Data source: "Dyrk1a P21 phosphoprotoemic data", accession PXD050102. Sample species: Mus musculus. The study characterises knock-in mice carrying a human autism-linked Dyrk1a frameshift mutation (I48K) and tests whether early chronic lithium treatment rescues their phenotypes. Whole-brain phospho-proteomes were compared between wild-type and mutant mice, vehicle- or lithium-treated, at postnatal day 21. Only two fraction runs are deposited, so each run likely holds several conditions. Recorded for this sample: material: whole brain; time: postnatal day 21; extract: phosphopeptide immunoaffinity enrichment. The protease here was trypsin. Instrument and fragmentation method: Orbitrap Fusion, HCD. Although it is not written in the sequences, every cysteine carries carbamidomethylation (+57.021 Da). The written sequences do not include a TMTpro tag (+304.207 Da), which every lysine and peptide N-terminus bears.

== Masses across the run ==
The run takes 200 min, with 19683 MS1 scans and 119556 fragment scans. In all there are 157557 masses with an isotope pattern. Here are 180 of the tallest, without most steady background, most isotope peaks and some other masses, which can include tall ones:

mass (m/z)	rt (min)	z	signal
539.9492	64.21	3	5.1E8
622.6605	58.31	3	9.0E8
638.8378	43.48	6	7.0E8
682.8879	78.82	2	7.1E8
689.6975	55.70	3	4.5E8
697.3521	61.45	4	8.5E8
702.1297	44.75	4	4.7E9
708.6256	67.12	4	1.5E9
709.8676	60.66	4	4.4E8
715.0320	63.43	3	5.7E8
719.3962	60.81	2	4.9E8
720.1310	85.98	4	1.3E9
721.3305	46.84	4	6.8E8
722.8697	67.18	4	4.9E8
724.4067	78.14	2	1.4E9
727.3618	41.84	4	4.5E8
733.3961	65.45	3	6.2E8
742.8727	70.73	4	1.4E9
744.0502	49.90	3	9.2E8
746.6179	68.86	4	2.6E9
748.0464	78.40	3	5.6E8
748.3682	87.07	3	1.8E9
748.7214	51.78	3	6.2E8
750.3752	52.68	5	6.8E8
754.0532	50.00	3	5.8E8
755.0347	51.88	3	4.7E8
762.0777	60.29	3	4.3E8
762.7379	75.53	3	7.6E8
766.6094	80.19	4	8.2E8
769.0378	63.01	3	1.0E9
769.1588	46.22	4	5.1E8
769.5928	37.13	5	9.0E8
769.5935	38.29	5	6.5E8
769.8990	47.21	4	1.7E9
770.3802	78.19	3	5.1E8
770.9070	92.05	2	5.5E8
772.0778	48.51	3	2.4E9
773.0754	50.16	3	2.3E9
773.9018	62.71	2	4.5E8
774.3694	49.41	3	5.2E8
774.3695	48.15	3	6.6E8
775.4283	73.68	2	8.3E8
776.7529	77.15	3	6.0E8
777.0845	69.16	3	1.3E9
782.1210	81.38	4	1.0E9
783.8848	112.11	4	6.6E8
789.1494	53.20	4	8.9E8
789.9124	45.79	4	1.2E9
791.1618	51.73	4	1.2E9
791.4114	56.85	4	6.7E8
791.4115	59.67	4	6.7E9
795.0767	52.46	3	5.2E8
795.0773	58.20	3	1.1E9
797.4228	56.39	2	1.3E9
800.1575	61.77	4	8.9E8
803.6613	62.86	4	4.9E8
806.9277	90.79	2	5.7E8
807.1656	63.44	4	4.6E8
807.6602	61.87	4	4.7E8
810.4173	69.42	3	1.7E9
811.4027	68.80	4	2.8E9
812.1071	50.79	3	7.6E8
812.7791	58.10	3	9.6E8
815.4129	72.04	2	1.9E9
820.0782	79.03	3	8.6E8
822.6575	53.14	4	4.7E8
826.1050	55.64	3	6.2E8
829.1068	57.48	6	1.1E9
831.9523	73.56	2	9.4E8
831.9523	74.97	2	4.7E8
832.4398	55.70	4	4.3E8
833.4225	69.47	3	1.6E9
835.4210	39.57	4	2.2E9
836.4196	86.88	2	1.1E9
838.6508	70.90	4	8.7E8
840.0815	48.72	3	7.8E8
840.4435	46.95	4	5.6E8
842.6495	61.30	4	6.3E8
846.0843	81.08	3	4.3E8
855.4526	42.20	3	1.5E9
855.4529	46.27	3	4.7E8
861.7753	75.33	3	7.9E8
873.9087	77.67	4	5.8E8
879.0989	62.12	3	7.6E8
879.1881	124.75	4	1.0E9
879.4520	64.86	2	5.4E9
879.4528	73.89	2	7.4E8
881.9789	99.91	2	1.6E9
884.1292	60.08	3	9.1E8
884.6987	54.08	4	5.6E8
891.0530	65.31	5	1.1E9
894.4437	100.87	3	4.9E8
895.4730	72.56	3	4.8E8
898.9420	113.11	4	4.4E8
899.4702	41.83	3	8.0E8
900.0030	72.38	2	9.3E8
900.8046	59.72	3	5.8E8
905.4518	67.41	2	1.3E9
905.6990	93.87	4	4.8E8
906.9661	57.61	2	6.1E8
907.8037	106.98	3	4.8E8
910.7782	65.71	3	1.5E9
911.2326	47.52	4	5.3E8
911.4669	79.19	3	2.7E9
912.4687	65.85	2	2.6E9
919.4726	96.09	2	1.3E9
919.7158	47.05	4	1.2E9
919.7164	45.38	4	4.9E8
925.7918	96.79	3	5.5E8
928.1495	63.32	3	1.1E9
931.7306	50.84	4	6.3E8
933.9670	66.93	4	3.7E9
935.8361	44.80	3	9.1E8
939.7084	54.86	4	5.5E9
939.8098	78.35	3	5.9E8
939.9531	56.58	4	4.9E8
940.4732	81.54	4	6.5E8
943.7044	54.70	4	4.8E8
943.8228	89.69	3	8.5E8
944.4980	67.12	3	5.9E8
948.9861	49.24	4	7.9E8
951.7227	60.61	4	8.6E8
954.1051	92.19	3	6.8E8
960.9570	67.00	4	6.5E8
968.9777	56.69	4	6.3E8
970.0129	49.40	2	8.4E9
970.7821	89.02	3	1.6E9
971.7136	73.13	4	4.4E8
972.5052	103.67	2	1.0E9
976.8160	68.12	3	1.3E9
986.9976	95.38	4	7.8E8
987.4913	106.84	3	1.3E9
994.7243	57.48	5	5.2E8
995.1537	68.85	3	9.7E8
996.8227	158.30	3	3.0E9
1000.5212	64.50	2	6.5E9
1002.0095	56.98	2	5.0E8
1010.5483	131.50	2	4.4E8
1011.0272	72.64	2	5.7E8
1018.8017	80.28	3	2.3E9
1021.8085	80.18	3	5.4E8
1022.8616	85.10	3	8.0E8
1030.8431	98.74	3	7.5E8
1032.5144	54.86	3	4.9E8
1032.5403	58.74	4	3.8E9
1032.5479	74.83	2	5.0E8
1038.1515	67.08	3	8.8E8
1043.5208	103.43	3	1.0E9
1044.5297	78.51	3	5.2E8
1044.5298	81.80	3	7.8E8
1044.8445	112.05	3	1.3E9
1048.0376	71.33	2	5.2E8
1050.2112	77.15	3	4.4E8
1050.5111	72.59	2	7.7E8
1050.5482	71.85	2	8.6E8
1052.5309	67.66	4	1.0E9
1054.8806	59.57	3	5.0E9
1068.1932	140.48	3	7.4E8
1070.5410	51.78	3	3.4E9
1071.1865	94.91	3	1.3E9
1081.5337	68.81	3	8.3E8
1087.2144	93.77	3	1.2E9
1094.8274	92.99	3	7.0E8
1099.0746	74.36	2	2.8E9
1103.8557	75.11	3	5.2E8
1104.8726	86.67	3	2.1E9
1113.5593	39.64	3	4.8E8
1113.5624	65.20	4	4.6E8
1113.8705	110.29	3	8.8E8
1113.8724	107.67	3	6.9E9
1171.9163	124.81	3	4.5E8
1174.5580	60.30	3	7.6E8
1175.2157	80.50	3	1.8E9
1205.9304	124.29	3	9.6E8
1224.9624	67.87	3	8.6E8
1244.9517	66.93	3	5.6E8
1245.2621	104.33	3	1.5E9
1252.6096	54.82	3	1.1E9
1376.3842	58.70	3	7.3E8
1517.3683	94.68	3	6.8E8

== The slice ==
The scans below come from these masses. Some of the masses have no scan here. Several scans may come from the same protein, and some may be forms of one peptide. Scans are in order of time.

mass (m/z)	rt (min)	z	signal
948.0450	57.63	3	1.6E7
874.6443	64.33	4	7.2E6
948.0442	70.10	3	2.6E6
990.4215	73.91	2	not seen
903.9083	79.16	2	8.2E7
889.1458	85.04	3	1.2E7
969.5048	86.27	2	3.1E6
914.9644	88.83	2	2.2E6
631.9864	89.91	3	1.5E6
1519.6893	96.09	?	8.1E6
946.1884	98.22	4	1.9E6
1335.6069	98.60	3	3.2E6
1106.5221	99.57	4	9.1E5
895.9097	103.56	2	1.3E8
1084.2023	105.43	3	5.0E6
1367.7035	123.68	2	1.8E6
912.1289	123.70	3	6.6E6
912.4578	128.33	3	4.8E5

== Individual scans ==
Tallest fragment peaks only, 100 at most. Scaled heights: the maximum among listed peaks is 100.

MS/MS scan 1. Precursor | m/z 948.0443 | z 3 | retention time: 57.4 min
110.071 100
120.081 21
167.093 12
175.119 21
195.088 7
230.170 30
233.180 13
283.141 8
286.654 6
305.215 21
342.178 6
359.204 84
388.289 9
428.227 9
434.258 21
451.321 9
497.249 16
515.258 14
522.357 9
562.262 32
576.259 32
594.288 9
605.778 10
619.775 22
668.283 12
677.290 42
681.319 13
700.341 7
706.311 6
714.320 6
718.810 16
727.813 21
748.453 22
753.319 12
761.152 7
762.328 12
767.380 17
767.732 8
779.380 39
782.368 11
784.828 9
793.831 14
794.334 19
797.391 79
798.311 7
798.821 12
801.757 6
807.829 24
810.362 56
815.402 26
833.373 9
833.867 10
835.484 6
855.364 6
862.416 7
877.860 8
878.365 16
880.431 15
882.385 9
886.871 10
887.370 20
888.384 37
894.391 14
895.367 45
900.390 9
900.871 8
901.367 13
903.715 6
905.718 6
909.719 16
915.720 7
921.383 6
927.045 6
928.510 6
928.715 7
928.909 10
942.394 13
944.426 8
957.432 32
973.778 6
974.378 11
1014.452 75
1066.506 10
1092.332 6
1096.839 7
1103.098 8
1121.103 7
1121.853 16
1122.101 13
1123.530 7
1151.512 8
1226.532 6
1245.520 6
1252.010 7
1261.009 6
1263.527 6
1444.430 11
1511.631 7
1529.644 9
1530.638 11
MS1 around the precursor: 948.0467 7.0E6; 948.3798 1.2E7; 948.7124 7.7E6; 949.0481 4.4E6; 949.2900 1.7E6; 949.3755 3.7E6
Ion assignments: 175.119 (y1) | 359.204 (y3) | 798.311 (y7) | 895.367 (y8) | 434.258 (b1) | 594.288 (b2) | 681.319 (b3) | 810.362 (b4) | 957.432 (b5) | 1014.452 (b6) | 1151.512 (b7) | 576.259 (b7++) | 619.775 (b8++) | 677.290 (b9++) | 727.813 (b10++) | 807.829 (b11++) | 900.871 (b12++) | 974.378 (b13++) | 342.178 (y3-NH3) | 428.227 (y4-H3PO4) | 515.258 (y5-H3PO4) | 700.341 (y7-H3PO4) | 797.391 (y8-H3PO4) | 944.426 (y9-H3PO4) | 668.283 (b9-H2O++) | 718.810 (b10-H2O++) | 798.821 (b11-H2O++) | 782.368 (a4) | 167.093 (GH-CO internal) | 195.088 (GH internal) | 283.141 (PGQ internal) | 110.071 (imm H) | 120.081 (imm F) | 305.215 (whole tag) | 901.367 (b12++ isotope)
Rank 1: ECSEFGHSDTCWM(ox)PGQSS(ph)PSR
Certainty: 95%

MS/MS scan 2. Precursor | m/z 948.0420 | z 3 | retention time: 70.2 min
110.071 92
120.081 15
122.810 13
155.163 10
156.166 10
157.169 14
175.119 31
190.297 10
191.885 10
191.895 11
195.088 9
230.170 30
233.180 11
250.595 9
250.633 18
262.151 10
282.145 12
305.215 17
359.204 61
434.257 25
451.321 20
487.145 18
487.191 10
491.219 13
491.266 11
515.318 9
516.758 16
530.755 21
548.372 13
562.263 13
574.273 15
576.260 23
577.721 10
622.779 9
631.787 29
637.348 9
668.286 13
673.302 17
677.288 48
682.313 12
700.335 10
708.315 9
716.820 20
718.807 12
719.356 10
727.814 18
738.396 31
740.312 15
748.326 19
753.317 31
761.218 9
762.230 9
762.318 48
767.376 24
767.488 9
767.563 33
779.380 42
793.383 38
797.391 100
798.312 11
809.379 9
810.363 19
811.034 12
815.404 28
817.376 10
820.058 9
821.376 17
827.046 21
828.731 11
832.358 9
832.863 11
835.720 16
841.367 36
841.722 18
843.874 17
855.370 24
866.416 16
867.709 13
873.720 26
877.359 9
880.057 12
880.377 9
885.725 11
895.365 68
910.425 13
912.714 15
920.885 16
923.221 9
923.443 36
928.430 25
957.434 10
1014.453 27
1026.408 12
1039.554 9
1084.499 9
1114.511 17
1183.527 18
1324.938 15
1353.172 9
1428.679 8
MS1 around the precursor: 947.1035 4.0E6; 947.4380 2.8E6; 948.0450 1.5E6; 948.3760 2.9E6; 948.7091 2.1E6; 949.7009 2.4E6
Same precursor as scan 1, but 13 min later. Shared peaks include scan 1's b6, b7++, b9++, b10++, y1, y3, y7 and y8.
Ion assignments: 175.119 (y1) | 262.151 (y2) | 359.204 (y3) | 798.312 (y7) | 895.365 (y8) | 434.257 (b1) | 810.363 (b4) | 957.434 (b5) | 1014.453 (b6) | 576.260 (b7++) | 677.288 (b9++) | 727.814 (b10++) | 700.335 (y7-H3PO4) | 797.391 (y8-H3PO4) | 877.359 (y8-H2O) | 668.286 (b9-H2O++) | 718.807 (b10-H2O++) | 110.071 (imm H) | 120.081 (imm F) | 305.215 (whole tag)
Rank 1: ECSEFGHSDTCWM(ox)PGQSS(ph)PSR
Certainty: 80%
Runners-up: ECSEFGHSDTCWM(ox)PGQS(ph)SPSR (confidence 10%); ECSEFGHSDTCW(ox)MPGQS(ph)SPSR (confidence 5%)

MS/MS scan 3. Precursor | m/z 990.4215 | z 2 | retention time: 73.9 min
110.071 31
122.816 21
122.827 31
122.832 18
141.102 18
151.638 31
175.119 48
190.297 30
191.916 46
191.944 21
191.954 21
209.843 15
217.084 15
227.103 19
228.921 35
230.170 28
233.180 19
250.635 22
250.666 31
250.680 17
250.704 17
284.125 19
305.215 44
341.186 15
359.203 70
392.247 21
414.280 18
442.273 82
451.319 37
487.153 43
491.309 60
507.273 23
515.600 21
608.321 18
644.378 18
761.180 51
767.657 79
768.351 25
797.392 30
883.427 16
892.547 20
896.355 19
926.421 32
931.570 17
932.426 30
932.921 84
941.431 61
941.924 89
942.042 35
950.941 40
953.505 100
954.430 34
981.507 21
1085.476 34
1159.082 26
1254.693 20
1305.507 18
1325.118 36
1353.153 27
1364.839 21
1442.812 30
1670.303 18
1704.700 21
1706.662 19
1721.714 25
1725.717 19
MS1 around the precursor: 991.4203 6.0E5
Ion assignments: 175.119 (y1) | 359.203 (y3) | 392.247 (b1) | 507.273 (b2) | 608.321 (b3) | 768.351 (b4) | 954.430 (b5) | 1085.476 (b6) | 797.392 (y8-H3PO4) | 941.431 (parent-H3PO4++) | 305.215 (whole tag)
Rank 1: SDTCWMPGQSS(ph)PSR
Certainty: 90%
Runners-up: SDTCWMPGQS(ph)SPSR (confidence 10%)

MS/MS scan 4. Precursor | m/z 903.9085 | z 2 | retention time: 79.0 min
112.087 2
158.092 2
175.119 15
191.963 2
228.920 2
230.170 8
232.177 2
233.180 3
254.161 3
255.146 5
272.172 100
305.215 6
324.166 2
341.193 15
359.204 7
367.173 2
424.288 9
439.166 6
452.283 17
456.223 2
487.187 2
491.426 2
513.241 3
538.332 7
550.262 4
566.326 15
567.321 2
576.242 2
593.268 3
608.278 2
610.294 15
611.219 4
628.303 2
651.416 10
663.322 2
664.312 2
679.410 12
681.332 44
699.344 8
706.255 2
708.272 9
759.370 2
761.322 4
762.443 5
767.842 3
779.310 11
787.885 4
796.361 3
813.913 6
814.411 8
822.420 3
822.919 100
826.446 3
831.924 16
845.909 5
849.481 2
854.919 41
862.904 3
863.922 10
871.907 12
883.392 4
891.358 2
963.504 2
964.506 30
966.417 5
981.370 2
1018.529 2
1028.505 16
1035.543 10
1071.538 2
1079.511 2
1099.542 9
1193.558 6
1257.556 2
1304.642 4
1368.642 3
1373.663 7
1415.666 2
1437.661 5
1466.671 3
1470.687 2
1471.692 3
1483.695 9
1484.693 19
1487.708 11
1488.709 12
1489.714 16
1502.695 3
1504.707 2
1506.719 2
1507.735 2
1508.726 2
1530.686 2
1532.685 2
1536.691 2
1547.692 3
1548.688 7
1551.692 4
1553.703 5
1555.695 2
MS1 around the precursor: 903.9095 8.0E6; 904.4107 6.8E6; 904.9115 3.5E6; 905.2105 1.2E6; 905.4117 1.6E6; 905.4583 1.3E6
Ion assignments: 175.119 (y1) | 272.172 (y2) | 439.166 (y3) | 611.219 (y5) | 708.272 (y6) | 779.310 (y7) | 981.370 (y9) | 452.283 (b1) | 566.326 (b2) | 679.410 (b3) | 826.446 (b4) | 1028.505 (b6) | 1099.542 (b7) | 1368.642 (b10) | 158.092 (y1-NH3) | 254.161 (y2-H2O) | 255.146 (y2-NH3) | 341.193 (y3-H3PO4) | 456.223 (y4-H3PO4) | 513.241 (y5-H3PO4) | 610.294 (y6-H3PO4) | 681.332 (y7-H3PO4) | 796.361 (y8-H3PO4) | 883.392 (y9-H3PO4) | 1257.556 (y12-H3PO4) | 762.443 (b4-CH4SO) | 849.481 (b5-CH4SO) | 964.506 (b6-CH4SO) | 1035.543 (b7-CH4SO) | 1304.642 (b10-CH4SO) | 1437.661 (b11-H3PO4) | 424.288 (a1) | 538.332 (a2) | 651.416 (a3) | 854.919 (parent-H3PO4++) | 871.907 (parent-CH4SO++) | 112.087 (imm R-NH3) | 305.215 (whole tag)
Rank 1: FNLM(ox)SDAPGDS(ph)PR
Certainty: 99%

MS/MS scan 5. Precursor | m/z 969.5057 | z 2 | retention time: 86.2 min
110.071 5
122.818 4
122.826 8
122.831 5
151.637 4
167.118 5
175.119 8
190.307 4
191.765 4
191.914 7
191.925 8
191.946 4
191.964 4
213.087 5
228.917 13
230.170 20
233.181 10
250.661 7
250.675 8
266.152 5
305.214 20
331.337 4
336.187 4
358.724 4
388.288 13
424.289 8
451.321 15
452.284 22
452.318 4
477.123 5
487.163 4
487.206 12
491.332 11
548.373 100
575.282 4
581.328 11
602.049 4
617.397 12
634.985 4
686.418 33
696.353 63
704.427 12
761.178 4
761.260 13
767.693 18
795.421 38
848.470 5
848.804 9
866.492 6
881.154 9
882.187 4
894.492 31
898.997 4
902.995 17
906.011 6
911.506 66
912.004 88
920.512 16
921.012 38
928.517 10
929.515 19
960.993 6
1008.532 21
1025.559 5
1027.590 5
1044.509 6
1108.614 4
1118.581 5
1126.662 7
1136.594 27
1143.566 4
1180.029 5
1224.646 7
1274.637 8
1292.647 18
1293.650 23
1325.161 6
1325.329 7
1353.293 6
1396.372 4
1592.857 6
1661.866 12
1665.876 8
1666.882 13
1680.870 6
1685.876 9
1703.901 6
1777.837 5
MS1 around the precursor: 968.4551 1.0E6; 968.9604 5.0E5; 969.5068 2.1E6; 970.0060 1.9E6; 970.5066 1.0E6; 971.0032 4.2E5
Ion assignments: 451.321 (y1) | 548.373 (y2) | 1044.509 (y6) | 1143.566 (y7) | 452.284 (b1) | 581.328 (b2) | 696.353 (b3) | 795.421 (b4) | 894.492 (b5) | 1008.532 (b6) | 1136.594 (b7) | 617.397 (y3-H3PO4) | 704.427 (y4-H3PO4) | 1118.581 (b7-H2O) | 1292.647 (b9-H3PO4) | 424.289 (a1) | 866.492 (a5) | 920.512 (parent-H3PO4++) | 960.993 (parent-NH3++) | 305.214 (whole tag) | 1293.650 (b9-H3PO4 isotope)
Rank 1: FEDVVNQSS(ph)PK
Certainty: 95%

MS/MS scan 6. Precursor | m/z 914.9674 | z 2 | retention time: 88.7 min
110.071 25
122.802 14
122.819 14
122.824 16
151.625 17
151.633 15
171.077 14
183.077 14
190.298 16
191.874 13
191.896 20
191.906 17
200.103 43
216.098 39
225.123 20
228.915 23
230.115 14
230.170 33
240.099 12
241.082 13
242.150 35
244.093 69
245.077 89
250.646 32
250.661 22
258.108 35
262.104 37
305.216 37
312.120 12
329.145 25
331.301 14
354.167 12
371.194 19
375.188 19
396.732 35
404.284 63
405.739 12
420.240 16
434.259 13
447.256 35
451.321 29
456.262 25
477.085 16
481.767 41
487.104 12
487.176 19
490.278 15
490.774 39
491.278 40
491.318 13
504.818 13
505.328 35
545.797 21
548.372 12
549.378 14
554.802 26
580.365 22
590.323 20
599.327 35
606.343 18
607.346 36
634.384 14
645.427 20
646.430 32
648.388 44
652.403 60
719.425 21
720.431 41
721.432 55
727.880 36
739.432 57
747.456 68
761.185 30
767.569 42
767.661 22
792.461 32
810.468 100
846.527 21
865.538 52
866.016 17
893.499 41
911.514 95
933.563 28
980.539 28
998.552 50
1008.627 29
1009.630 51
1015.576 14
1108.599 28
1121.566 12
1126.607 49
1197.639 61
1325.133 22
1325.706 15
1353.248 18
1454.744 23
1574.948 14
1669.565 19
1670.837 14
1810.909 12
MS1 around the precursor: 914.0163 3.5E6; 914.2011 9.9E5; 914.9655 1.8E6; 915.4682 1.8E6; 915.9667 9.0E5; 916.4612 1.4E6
Ion assignments: 262.104 (y2) | 375.188 (y3) | 404.284 (b1) | 505.328 (b2) | 652.403 (b3) | 739.432 (b4) | 810.468 (b5) | 911.514 (b6) | 998.552 (b7) | 1126.607 (b8) | 1197.639 (b9) | 1325.706 (b10) | 1454.744 (b11) | 244.093 (y2-H2O) | 245.077 (y2-NH3) | 634.384 (b3-H2O) | 792.461 (b5-H2O) | 893.499 (b6-H2O) | 980.539 (b7-H2O) | 1108.599 (b8-H2O) | 329.145 (AQE internal) | 371.194 (QEL internal) | 305.216 (whole tag)
Rank 1: VTFSATSQAQELQD
Certainty: 99%

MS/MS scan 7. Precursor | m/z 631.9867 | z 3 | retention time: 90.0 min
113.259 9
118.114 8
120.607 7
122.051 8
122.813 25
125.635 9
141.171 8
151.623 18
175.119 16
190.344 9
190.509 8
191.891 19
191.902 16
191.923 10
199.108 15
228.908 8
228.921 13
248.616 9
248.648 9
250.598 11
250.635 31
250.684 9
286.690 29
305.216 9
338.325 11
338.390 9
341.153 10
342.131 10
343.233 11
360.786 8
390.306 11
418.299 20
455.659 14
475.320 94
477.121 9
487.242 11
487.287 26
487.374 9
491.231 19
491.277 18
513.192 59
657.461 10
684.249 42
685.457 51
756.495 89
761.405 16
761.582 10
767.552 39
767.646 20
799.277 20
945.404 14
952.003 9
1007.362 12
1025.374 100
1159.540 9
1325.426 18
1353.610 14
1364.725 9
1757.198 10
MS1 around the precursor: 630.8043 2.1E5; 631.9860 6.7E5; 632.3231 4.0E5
Ion assignments: 175.119 (y1) | 684.249 (y4) | 799.277 (y5) | 1025.374 (y7) | 513.192 (y7++) | 418.299 (b1) | 475.320 (b2) | 685.457 (b4) | 756.495 (b5) | 455.659 (y6-H2O++) | 1007.362 (y7-H2O) | 390.306 (a1) | 657.461 (a4) | 342.131 (PED internal) | 305.216 (whole tag)
Rank 1: LGPLALPEDHY(ph)ER
Certainty: 99%

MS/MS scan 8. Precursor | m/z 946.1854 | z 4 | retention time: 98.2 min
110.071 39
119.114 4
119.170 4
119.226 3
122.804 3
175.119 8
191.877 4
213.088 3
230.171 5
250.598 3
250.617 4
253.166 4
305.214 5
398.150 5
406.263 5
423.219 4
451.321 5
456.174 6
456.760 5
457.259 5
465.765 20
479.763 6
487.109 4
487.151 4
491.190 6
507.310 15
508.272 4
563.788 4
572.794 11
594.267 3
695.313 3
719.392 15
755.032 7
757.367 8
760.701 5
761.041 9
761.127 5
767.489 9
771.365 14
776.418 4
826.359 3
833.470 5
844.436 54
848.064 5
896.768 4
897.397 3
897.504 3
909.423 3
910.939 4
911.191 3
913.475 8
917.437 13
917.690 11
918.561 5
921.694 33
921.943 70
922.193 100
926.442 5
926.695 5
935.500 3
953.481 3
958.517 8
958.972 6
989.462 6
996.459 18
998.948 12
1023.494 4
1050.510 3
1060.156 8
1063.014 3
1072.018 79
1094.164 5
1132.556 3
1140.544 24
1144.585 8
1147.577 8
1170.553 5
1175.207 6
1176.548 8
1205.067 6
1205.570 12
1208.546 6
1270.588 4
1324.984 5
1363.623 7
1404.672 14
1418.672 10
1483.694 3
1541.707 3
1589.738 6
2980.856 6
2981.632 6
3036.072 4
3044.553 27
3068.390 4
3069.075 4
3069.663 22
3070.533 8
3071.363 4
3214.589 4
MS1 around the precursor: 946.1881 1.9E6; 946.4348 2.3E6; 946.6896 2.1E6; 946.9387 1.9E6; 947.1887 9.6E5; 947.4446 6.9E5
Ion assignments: 175.119 (y1) | 594.267 (y5) | 695.313 (y6) | 826.359 (y7) | 897.397 (y8) | 996.459 (y9) | 1208.546 (y11) | 1418.672 (y13) | 844.436 (y15++) | 958.972 (y17++) | 1023.494 (y18++) | 1072.018 (y19++) | 1140.544 (y20++) | 760.701 (y20+++) | 1205.067 (y21++) | 1270.588 (y22++) | 1363.623 (y24++) | 909.423 (y24+++) | 406.263 (b1) | 507.310 (b2) | 719.392 (b4) | 776.418 (b5) | 1063.014 (y19-H2O++) | 958.517 (b7-H3PO4) | 1144.585 (b9-H3PO4) | 1404.672 (b11-H3PO4) | 771.365 (b12-H3PO4++) | 998.948 (b16-H3PO4++) | 921.694 (parent-H3PO4++++) | 213.088 (PD internal) | 398.150 (MEH internal) | 456.174 (PEND internal) | 110.071 (imm H) | 305.214 (whole tag) | 761.041 (y20+++ isotope) | 921.943 (parent-H3PO4++++ isotope) | 922.193 (parent-H3PO4++++ 2nd isotope) | 1205.570 (y21++ isotope)
Rank 1: TTPDGS(ph)IGEMEHPENDLRPLPDVAMTGTCTR
Certainty: 99%

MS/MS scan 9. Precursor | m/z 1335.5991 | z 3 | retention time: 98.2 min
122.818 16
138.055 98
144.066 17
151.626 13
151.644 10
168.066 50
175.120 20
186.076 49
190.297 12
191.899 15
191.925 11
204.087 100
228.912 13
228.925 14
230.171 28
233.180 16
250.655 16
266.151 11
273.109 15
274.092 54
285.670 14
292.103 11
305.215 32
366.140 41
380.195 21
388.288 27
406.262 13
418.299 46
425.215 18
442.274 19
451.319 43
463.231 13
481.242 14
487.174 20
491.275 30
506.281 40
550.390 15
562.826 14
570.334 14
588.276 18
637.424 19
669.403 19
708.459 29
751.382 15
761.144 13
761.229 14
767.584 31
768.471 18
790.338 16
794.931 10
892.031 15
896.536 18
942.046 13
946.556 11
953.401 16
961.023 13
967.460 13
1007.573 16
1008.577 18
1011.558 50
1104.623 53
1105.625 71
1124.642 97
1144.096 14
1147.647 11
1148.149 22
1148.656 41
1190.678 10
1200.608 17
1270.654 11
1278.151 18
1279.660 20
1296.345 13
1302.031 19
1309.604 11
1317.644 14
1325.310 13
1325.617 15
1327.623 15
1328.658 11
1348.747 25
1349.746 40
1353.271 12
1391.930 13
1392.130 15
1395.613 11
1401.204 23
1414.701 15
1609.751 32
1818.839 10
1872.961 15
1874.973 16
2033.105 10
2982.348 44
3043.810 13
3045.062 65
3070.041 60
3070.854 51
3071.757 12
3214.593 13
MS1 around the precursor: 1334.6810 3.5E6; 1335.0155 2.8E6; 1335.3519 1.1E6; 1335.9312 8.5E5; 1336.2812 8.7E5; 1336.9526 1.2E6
Ion assignments: 175.120 (y1) | 425.215 (y3) | 588.276 (y4) | 790.338 (y6) | 953.401 (y7) | 442.274 (b1) | 570.334 (b2) | 285.670 (b2++) | 669.403 (b3) | 768.471 (b4) | 896.536 (b5) | 1011.558 (b6) | 506.281 (b6++) | 1124.642 (b7) | 562.826 (b7++) | 305.215 (whole tag)
Rank 1: HQVVQDLPPANT(ph)FVGTGDTTSTGSEQYSDYSYR
Certainty: 20%
Runners-up: HQVVQDLPPANTFVGTGDTTSTGS(ph)EQYSDYSYR (confidence 15%); HQVVQDLPPANTFVGTGDTTS(ph)TGSEQYSDYSYR (confidence 15%); HQVVQDLPPANTFVGT(ph)GDTTSTGSEQYSDYSYR (confidence 10%)

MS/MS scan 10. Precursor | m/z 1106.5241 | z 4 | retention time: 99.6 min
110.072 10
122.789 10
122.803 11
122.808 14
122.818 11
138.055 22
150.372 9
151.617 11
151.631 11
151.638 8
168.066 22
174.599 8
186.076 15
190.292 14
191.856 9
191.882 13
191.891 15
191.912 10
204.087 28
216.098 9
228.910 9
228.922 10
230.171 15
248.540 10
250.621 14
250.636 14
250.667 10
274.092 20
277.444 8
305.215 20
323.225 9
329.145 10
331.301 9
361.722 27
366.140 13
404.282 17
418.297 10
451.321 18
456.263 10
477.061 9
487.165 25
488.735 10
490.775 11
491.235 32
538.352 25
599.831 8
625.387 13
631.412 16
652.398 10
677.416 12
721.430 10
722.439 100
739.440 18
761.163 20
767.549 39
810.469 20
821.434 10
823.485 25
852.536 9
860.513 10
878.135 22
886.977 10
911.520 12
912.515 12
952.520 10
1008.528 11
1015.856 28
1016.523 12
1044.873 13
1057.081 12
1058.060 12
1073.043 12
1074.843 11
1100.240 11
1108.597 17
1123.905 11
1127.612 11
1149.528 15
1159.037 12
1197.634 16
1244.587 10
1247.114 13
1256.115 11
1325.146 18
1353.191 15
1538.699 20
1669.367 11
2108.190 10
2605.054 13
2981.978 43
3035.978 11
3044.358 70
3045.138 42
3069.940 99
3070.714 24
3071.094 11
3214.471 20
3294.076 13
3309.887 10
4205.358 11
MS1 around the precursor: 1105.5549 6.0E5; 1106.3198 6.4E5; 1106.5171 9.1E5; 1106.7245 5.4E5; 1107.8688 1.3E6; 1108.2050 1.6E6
Ion assignments: 451.321 (y1) | 538.352 (y2) | 625.387 (y3) | 722.439 (y4) | 361.722 (y4++) | 823.485 (y5) | 952.520 (y6) | 404.282 (b1) | 652.398 (b3) | 739.440 (b4) | 810.469 (b5) | 911.520 (b6) | 1197.634 (b9) | 721.430 (b4-H2O) | 1108.597 (b8-H2O) | 1247.114 (b20-NH3++) | 329.145 (AQE internal) | 110.072 (imm H) | 305.215 (whole tag) | 912.515 (b6 isotope)
Rank 1: VTFSATSQAQELQDPSQHSYYDSGLEES(ph)ETPSSK as its M+1 isotope
Certainty: 35%
Runners-up: VTFSATS(ph)QAQELQDPSQHSYYDSGLEESETPSSK as its M+1 isotope (confidence 25%); VTFSATSQAQELQDPSQHS(ph)YYDSGLEESETPSSK as its M+1 isotope (confidence 10%); VTFSATSQAQELQDPS(ph)QHSYYDSGLEESETPSSK as its M+1 isotope (confidence 5%)

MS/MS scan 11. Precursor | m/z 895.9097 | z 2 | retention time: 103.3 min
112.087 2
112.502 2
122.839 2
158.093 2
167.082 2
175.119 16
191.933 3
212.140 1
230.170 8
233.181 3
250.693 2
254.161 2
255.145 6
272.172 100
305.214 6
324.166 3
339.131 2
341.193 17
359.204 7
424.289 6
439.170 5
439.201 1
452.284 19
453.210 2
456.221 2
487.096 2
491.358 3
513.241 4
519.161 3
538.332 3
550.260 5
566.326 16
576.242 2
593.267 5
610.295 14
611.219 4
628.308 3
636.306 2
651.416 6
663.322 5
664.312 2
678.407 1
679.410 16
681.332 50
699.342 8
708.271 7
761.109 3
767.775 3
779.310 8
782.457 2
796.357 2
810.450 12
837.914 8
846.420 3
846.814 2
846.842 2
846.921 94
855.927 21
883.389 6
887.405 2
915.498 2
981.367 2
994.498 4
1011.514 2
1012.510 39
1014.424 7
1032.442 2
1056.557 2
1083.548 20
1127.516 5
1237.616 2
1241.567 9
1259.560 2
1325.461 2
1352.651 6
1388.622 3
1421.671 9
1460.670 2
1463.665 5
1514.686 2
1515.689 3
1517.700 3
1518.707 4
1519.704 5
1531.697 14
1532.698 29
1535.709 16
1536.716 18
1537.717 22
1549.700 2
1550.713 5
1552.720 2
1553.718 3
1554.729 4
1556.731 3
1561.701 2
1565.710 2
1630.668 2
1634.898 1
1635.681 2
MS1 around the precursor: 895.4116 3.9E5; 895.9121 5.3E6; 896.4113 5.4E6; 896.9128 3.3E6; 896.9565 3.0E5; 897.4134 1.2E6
Compared with scan 4, this peptide measures about 16.00 Da lighter. The peaks in common include scan 4's b3, y1, y2, y3, y5, y6, y7 and y9. Shifted by that mass: that scan's b4 to 810.450, b6 to 1012.510, b7 to 1083.548, b10 to 1352.651.
Ion assignments: 175.119 (y1) | 272.172 (y2) | 439.170 (y3) | 611.219 (y5) | 708.271 (y6) | 779.310 (y7) | 981.367 (y9) | 452.284 (b1) | 566.326 (b2) | 679.410 (b3) | 810.450 (b4) | 1012.510 (b6) | 1083.548 (b7) | 1237.616 (b9) | 1352.651 (b10) | 158.093 (y1-NH3) | 254.161 (y2-H2O) | 255.145 (y2-NH3) | 341.193 (y3-H3PO4) | 456.221 (y4-H3PO4) | 513.241 (y5-H3PO4) | 610.295 (y6-H3PO4) | 681.332 (y7-H3PO4) | 796.357 (y8-H3PO4) | 883.389 (y9-H3PO4) | 1014.424 (y10-H3PO4) | 1127.516 (y11-H3PO4) | 1241.567 (y12-H3PO4) | 994.498 (b6-H2O) | 1421.671 (b11-H3PO4) | 424.289 (a1) | 538.332 (a2) | 651.416 (a3) | 782.457 (a4) | 846.921 (parent-H3PO4++) | 112.087 (imm R-NH3) | 305.214 (whole tag)
Rank 1: FNLMSDAPGDS(ph)PR
Certainty: 99%

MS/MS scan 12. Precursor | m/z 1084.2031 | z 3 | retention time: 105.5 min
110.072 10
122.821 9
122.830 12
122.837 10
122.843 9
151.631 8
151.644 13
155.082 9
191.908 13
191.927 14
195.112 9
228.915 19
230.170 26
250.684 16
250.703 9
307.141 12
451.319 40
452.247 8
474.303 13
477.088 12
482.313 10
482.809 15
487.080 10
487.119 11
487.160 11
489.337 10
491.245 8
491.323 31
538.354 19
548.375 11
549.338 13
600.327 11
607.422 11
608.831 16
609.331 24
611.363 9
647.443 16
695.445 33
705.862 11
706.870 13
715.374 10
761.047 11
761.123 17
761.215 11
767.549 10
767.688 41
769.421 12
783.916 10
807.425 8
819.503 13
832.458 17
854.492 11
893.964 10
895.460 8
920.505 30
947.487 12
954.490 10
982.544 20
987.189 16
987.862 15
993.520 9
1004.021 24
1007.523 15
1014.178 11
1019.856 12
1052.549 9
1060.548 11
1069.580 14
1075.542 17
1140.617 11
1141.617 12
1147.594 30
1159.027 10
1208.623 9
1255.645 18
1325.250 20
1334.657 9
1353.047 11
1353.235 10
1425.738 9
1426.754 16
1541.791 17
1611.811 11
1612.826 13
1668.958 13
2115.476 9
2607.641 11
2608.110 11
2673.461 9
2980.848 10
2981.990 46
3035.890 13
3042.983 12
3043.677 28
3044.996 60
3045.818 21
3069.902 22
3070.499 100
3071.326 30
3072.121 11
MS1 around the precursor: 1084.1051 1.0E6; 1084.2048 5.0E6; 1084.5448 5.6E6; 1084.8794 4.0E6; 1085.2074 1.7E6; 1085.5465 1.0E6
Ion assignments: 474.303 (y4) | 611.363 (y5) | 982.544 (y10) | 1069.580 (y11) | 1140.617 (y12) | 1255.645 (y13) | 1425.738 (y15) | 1611.811 (y17) | 489.337 (b2) | 920.505 (b6) | 1007.523 (b7) | 1052.549 (y11-NH3) | 1060.548 (b8-H2O) | 1147.594 (b9-H3PO4) | 1541.791 (b13-H3PO4) | 1612.826 (b14-H3PO4) | 110.072 (imm H) | 1141.617 (y12 isotope)
Rank 1: ALNTTDSAS(ph)PPSLADGIDASGGGSIHVISR
Certainty: 75%
Runners-up: ALNTTDS(ph)ASPPSLADGIDASGGGSIHVISR (confidence 5%)

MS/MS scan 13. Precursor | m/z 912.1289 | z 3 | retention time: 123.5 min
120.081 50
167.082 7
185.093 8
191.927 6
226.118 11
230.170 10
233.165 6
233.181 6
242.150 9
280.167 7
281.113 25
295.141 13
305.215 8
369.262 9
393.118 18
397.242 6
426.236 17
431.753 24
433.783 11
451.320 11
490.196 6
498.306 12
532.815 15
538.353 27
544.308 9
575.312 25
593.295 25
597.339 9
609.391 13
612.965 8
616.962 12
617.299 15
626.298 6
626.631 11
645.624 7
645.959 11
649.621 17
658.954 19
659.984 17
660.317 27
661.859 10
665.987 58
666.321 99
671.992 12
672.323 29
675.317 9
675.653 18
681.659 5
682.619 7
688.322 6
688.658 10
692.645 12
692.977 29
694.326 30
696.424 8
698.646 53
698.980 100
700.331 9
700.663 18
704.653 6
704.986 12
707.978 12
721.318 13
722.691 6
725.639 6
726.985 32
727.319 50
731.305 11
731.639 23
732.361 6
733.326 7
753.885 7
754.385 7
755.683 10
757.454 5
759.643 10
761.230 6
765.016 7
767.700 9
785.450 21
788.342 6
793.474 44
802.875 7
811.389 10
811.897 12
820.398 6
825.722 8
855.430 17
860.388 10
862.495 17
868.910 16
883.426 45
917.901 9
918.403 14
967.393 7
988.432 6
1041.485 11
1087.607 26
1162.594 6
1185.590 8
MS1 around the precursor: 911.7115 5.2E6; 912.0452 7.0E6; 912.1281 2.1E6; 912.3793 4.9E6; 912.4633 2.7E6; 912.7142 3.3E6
Ion assignments: 451.320 (y1) | 538.353 (y2) | 609.391 (y3) | 696.424 (y4) | 793.474 (y5) | 397.242 (y5++) | 1185.590 (y8) | 593.295 (y8++) | 883.426 (b5) | 862.495 (y6-H3PO4) | 431.753 (y6-H3PO4++) | 1087.607 (y8-H3PO4) | 544.308 (y8-H3PO4++) | 575.312 (b3-H3PO4) | 785.450 (b5-H3PO4) | 1162.594 (b8-H2O) | 855.430 (a5) | 305.215 (whole tag)
Rank 1: SNS(ph)PLPSIQLQPQS(ph)PSASK
Certainty: 98%

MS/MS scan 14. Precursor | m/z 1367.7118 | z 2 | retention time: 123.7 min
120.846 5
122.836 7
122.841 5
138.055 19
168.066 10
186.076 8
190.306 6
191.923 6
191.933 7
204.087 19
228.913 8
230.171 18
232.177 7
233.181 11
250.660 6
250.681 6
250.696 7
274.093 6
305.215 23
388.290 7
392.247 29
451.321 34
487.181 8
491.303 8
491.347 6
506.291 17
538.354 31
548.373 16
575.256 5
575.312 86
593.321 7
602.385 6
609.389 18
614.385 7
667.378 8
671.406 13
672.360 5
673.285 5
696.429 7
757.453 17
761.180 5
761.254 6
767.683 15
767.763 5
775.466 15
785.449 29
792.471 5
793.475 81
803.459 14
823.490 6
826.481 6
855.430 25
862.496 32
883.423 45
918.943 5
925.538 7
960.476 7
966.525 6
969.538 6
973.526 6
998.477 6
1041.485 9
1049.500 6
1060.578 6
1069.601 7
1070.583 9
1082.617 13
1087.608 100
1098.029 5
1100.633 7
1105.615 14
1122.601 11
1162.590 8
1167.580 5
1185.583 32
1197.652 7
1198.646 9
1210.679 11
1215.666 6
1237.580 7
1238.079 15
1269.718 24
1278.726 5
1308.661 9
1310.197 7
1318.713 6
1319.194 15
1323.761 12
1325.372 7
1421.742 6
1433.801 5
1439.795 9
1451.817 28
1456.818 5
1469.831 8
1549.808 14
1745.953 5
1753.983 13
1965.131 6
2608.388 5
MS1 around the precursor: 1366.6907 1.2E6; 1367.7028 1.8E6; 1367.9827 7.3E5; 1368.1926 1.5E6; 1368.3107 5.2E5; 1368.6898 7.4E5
The same neutral mass as scan 13, in a different charge state and at about the same time. Shared peaks include that scan's b5, y1, y2, y3, y4, y5 and y8.
Ion assignments: 451.321 (y1) | 538.354 (y2) | 609.389 (y3) | 696.429 (y4) | 793.475 (y5) | 960.476 (y6) | 1185.583 (y8) | 392.247 (b1) | 506.291 (b2) | 673.285 (b3) | 883.423 (b5) | 1308.661 (b9) | 1421.742 (b10) | 1549.808 (b11) | 775.466 (y5-H2O) | 862.496 (y6-H3PO4) | 1087.608 (y8-H3PO4) | 1167.580 (y8-H2O) | 1215.666 (y9-H3PO4) | 1456.818 (y11-H3PO4) | 1753.983 (y14-H3PO4) | 575.312 (b3-H3PO4) | 672.360 (b4-H3PO4) | 785.449 (b5-H3PO4) | 969.538 (b7-H3PO4) | 1049.500 (b7-H2O) | 1082.617 (b8-H3PO4) | 1162.590 (b8-H2O) | 1210.679 (b9-H3PO4) | 1323.761 (b10-H3PO4) | 1451.817 (b11-H3PO4) | 855.430 (a5) | 1318.713 (parent-H3PO4++) | 667.378 (PSIQLQ internal) | 305.215 (whole tag)
Rank 1: SNS(ph)PLPSIQLQPQS(ph)PSASK
Certainty: 90%

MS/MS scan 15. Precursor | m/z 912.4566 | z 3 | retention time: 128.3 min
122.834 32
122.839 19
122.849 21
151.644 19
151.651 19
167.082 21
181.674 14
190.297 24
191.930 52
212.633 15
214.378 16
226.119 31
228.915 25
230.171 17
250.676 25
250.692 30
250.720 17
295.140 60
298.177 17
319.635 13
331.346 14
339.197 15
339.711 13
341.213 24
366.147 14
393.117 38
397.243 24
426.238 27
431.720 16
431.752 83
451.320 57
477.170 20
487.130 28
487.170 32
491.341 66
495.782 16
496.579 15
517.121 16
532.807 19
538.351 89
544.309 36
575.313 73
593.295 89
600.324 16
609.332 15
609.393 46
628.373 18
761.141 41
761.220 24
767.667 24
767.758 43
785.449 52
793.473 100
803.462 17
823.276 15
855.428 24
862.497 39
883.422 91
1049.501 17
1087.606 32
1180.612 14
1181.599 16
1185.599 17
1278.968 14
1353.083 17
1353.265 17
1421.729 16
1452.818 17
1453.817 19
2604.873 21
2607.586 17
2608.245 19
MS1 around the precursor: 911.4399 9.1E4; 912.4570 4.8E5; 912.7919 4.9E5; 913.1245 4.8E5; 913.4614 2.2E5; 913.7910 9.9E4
Ion assignments: 451.320 (y1) | 538.351 (y2) | 609.393 (y3) | 793.473 (y5) | 397.243 (y5++) | 1185.599 (y8) | 593.295 (y8++) | 883.422 (b5) | 1180.612 (b8) | 1421.729 (b10) | 339.711 (y4-H2O++) | 862.497 (y6-H3PO4) | 431.752 (y6-H3PO4++) | 495.782 (y7-H3PO4++) | 1087.606 (y8-H3PO4) | 544.309 (y8-H3PO4++) | 575.313 (b3-H3PO4) | 785.449 (b5-H3PO4) | 1049.501 (b7-H2O) | 855.428 (a5) | 226.119 (QP internal) | 298.177 (LPS internal) | 393.117 (PQS(ph) internal) | 426.238 (PSIQ internal)
Rank 1: SNS(ph)PLPSIQLQPQS(ph)PSASK as its M+1 isotope
Certainty: 90%

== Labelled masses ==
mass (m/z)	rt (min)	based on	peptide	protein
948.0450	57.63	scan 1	ECSEFGHSDTCWM(ox)PGQSS(ph)PSR	Pcdh1
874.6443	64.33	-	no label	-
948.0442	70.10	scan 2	ECSEFGHSDTCWM(ox)PGQSS(ph)PSR (site uncertain)	Pcdh1
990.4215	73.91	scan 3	SDTCWMPGQSS(ph)PSR (site uncertain)	Pcdh1
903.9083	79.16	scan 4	FNLM(ox)SDAPGDS(ph)PR	Pcdh1
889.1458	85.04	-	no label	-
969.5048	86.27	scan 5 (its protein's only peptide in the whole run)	FEDVVNQSS(ph)PK	Tial1 (rests on one peptide)
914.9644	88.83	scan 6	VTFSATSQAQELQD	Pcdh1
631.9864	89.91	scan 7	LGPLALPEDHY(ph)ER	Pcdh1
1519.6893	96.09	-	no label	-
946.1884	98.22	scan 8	TTPDGS(ph)IGEMEHPENDLRPLPDVAMTGTCTR	Pcdh1
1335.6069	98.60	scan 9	HQVVQDLPPANT(ph)FVGTGDTTSTGSEQYSDYSYR (only a guess)	Pcdh1, if the peptide is right
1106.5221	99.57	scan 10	VTFSATSQAQELQDPSQHSYYDSGLEES(ph)ETPSSK as its M+1 isotope (only a guess)	Pcdh1, if the peptide is right
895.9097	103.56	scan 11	FNLMSDAPGDS(ph)PR	Pcdh1
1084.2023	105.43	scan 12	ALNTTDSAS(ph)PPSLADGIDASGGGSIHVISR (site uncertain)	Nr2c2
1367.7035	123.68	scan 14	SNS(ph)PLPSIQLQPQS(ph)PSASK	Pcdh1
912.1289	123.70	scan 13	SNS(ph)PLPSIQLQPQS(ph)PSASK	Pcdh1
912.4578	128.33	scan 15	SNS(ph)PLPSIQLQPQS(ph)PSASK as its M+1 isotope	Pcdh1

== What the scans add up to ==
- Scans 1, 2, 3, 4, 6, 7, 8, 11, 13, 14 and 15: 7 peptides of Protocadherin 1 (Pcdh1, F7BJK1). These scans cover residues 778-790, 810-828, 878-891 and 918-982 of its 1077 residues. Scans 9 and 10 may belong here too.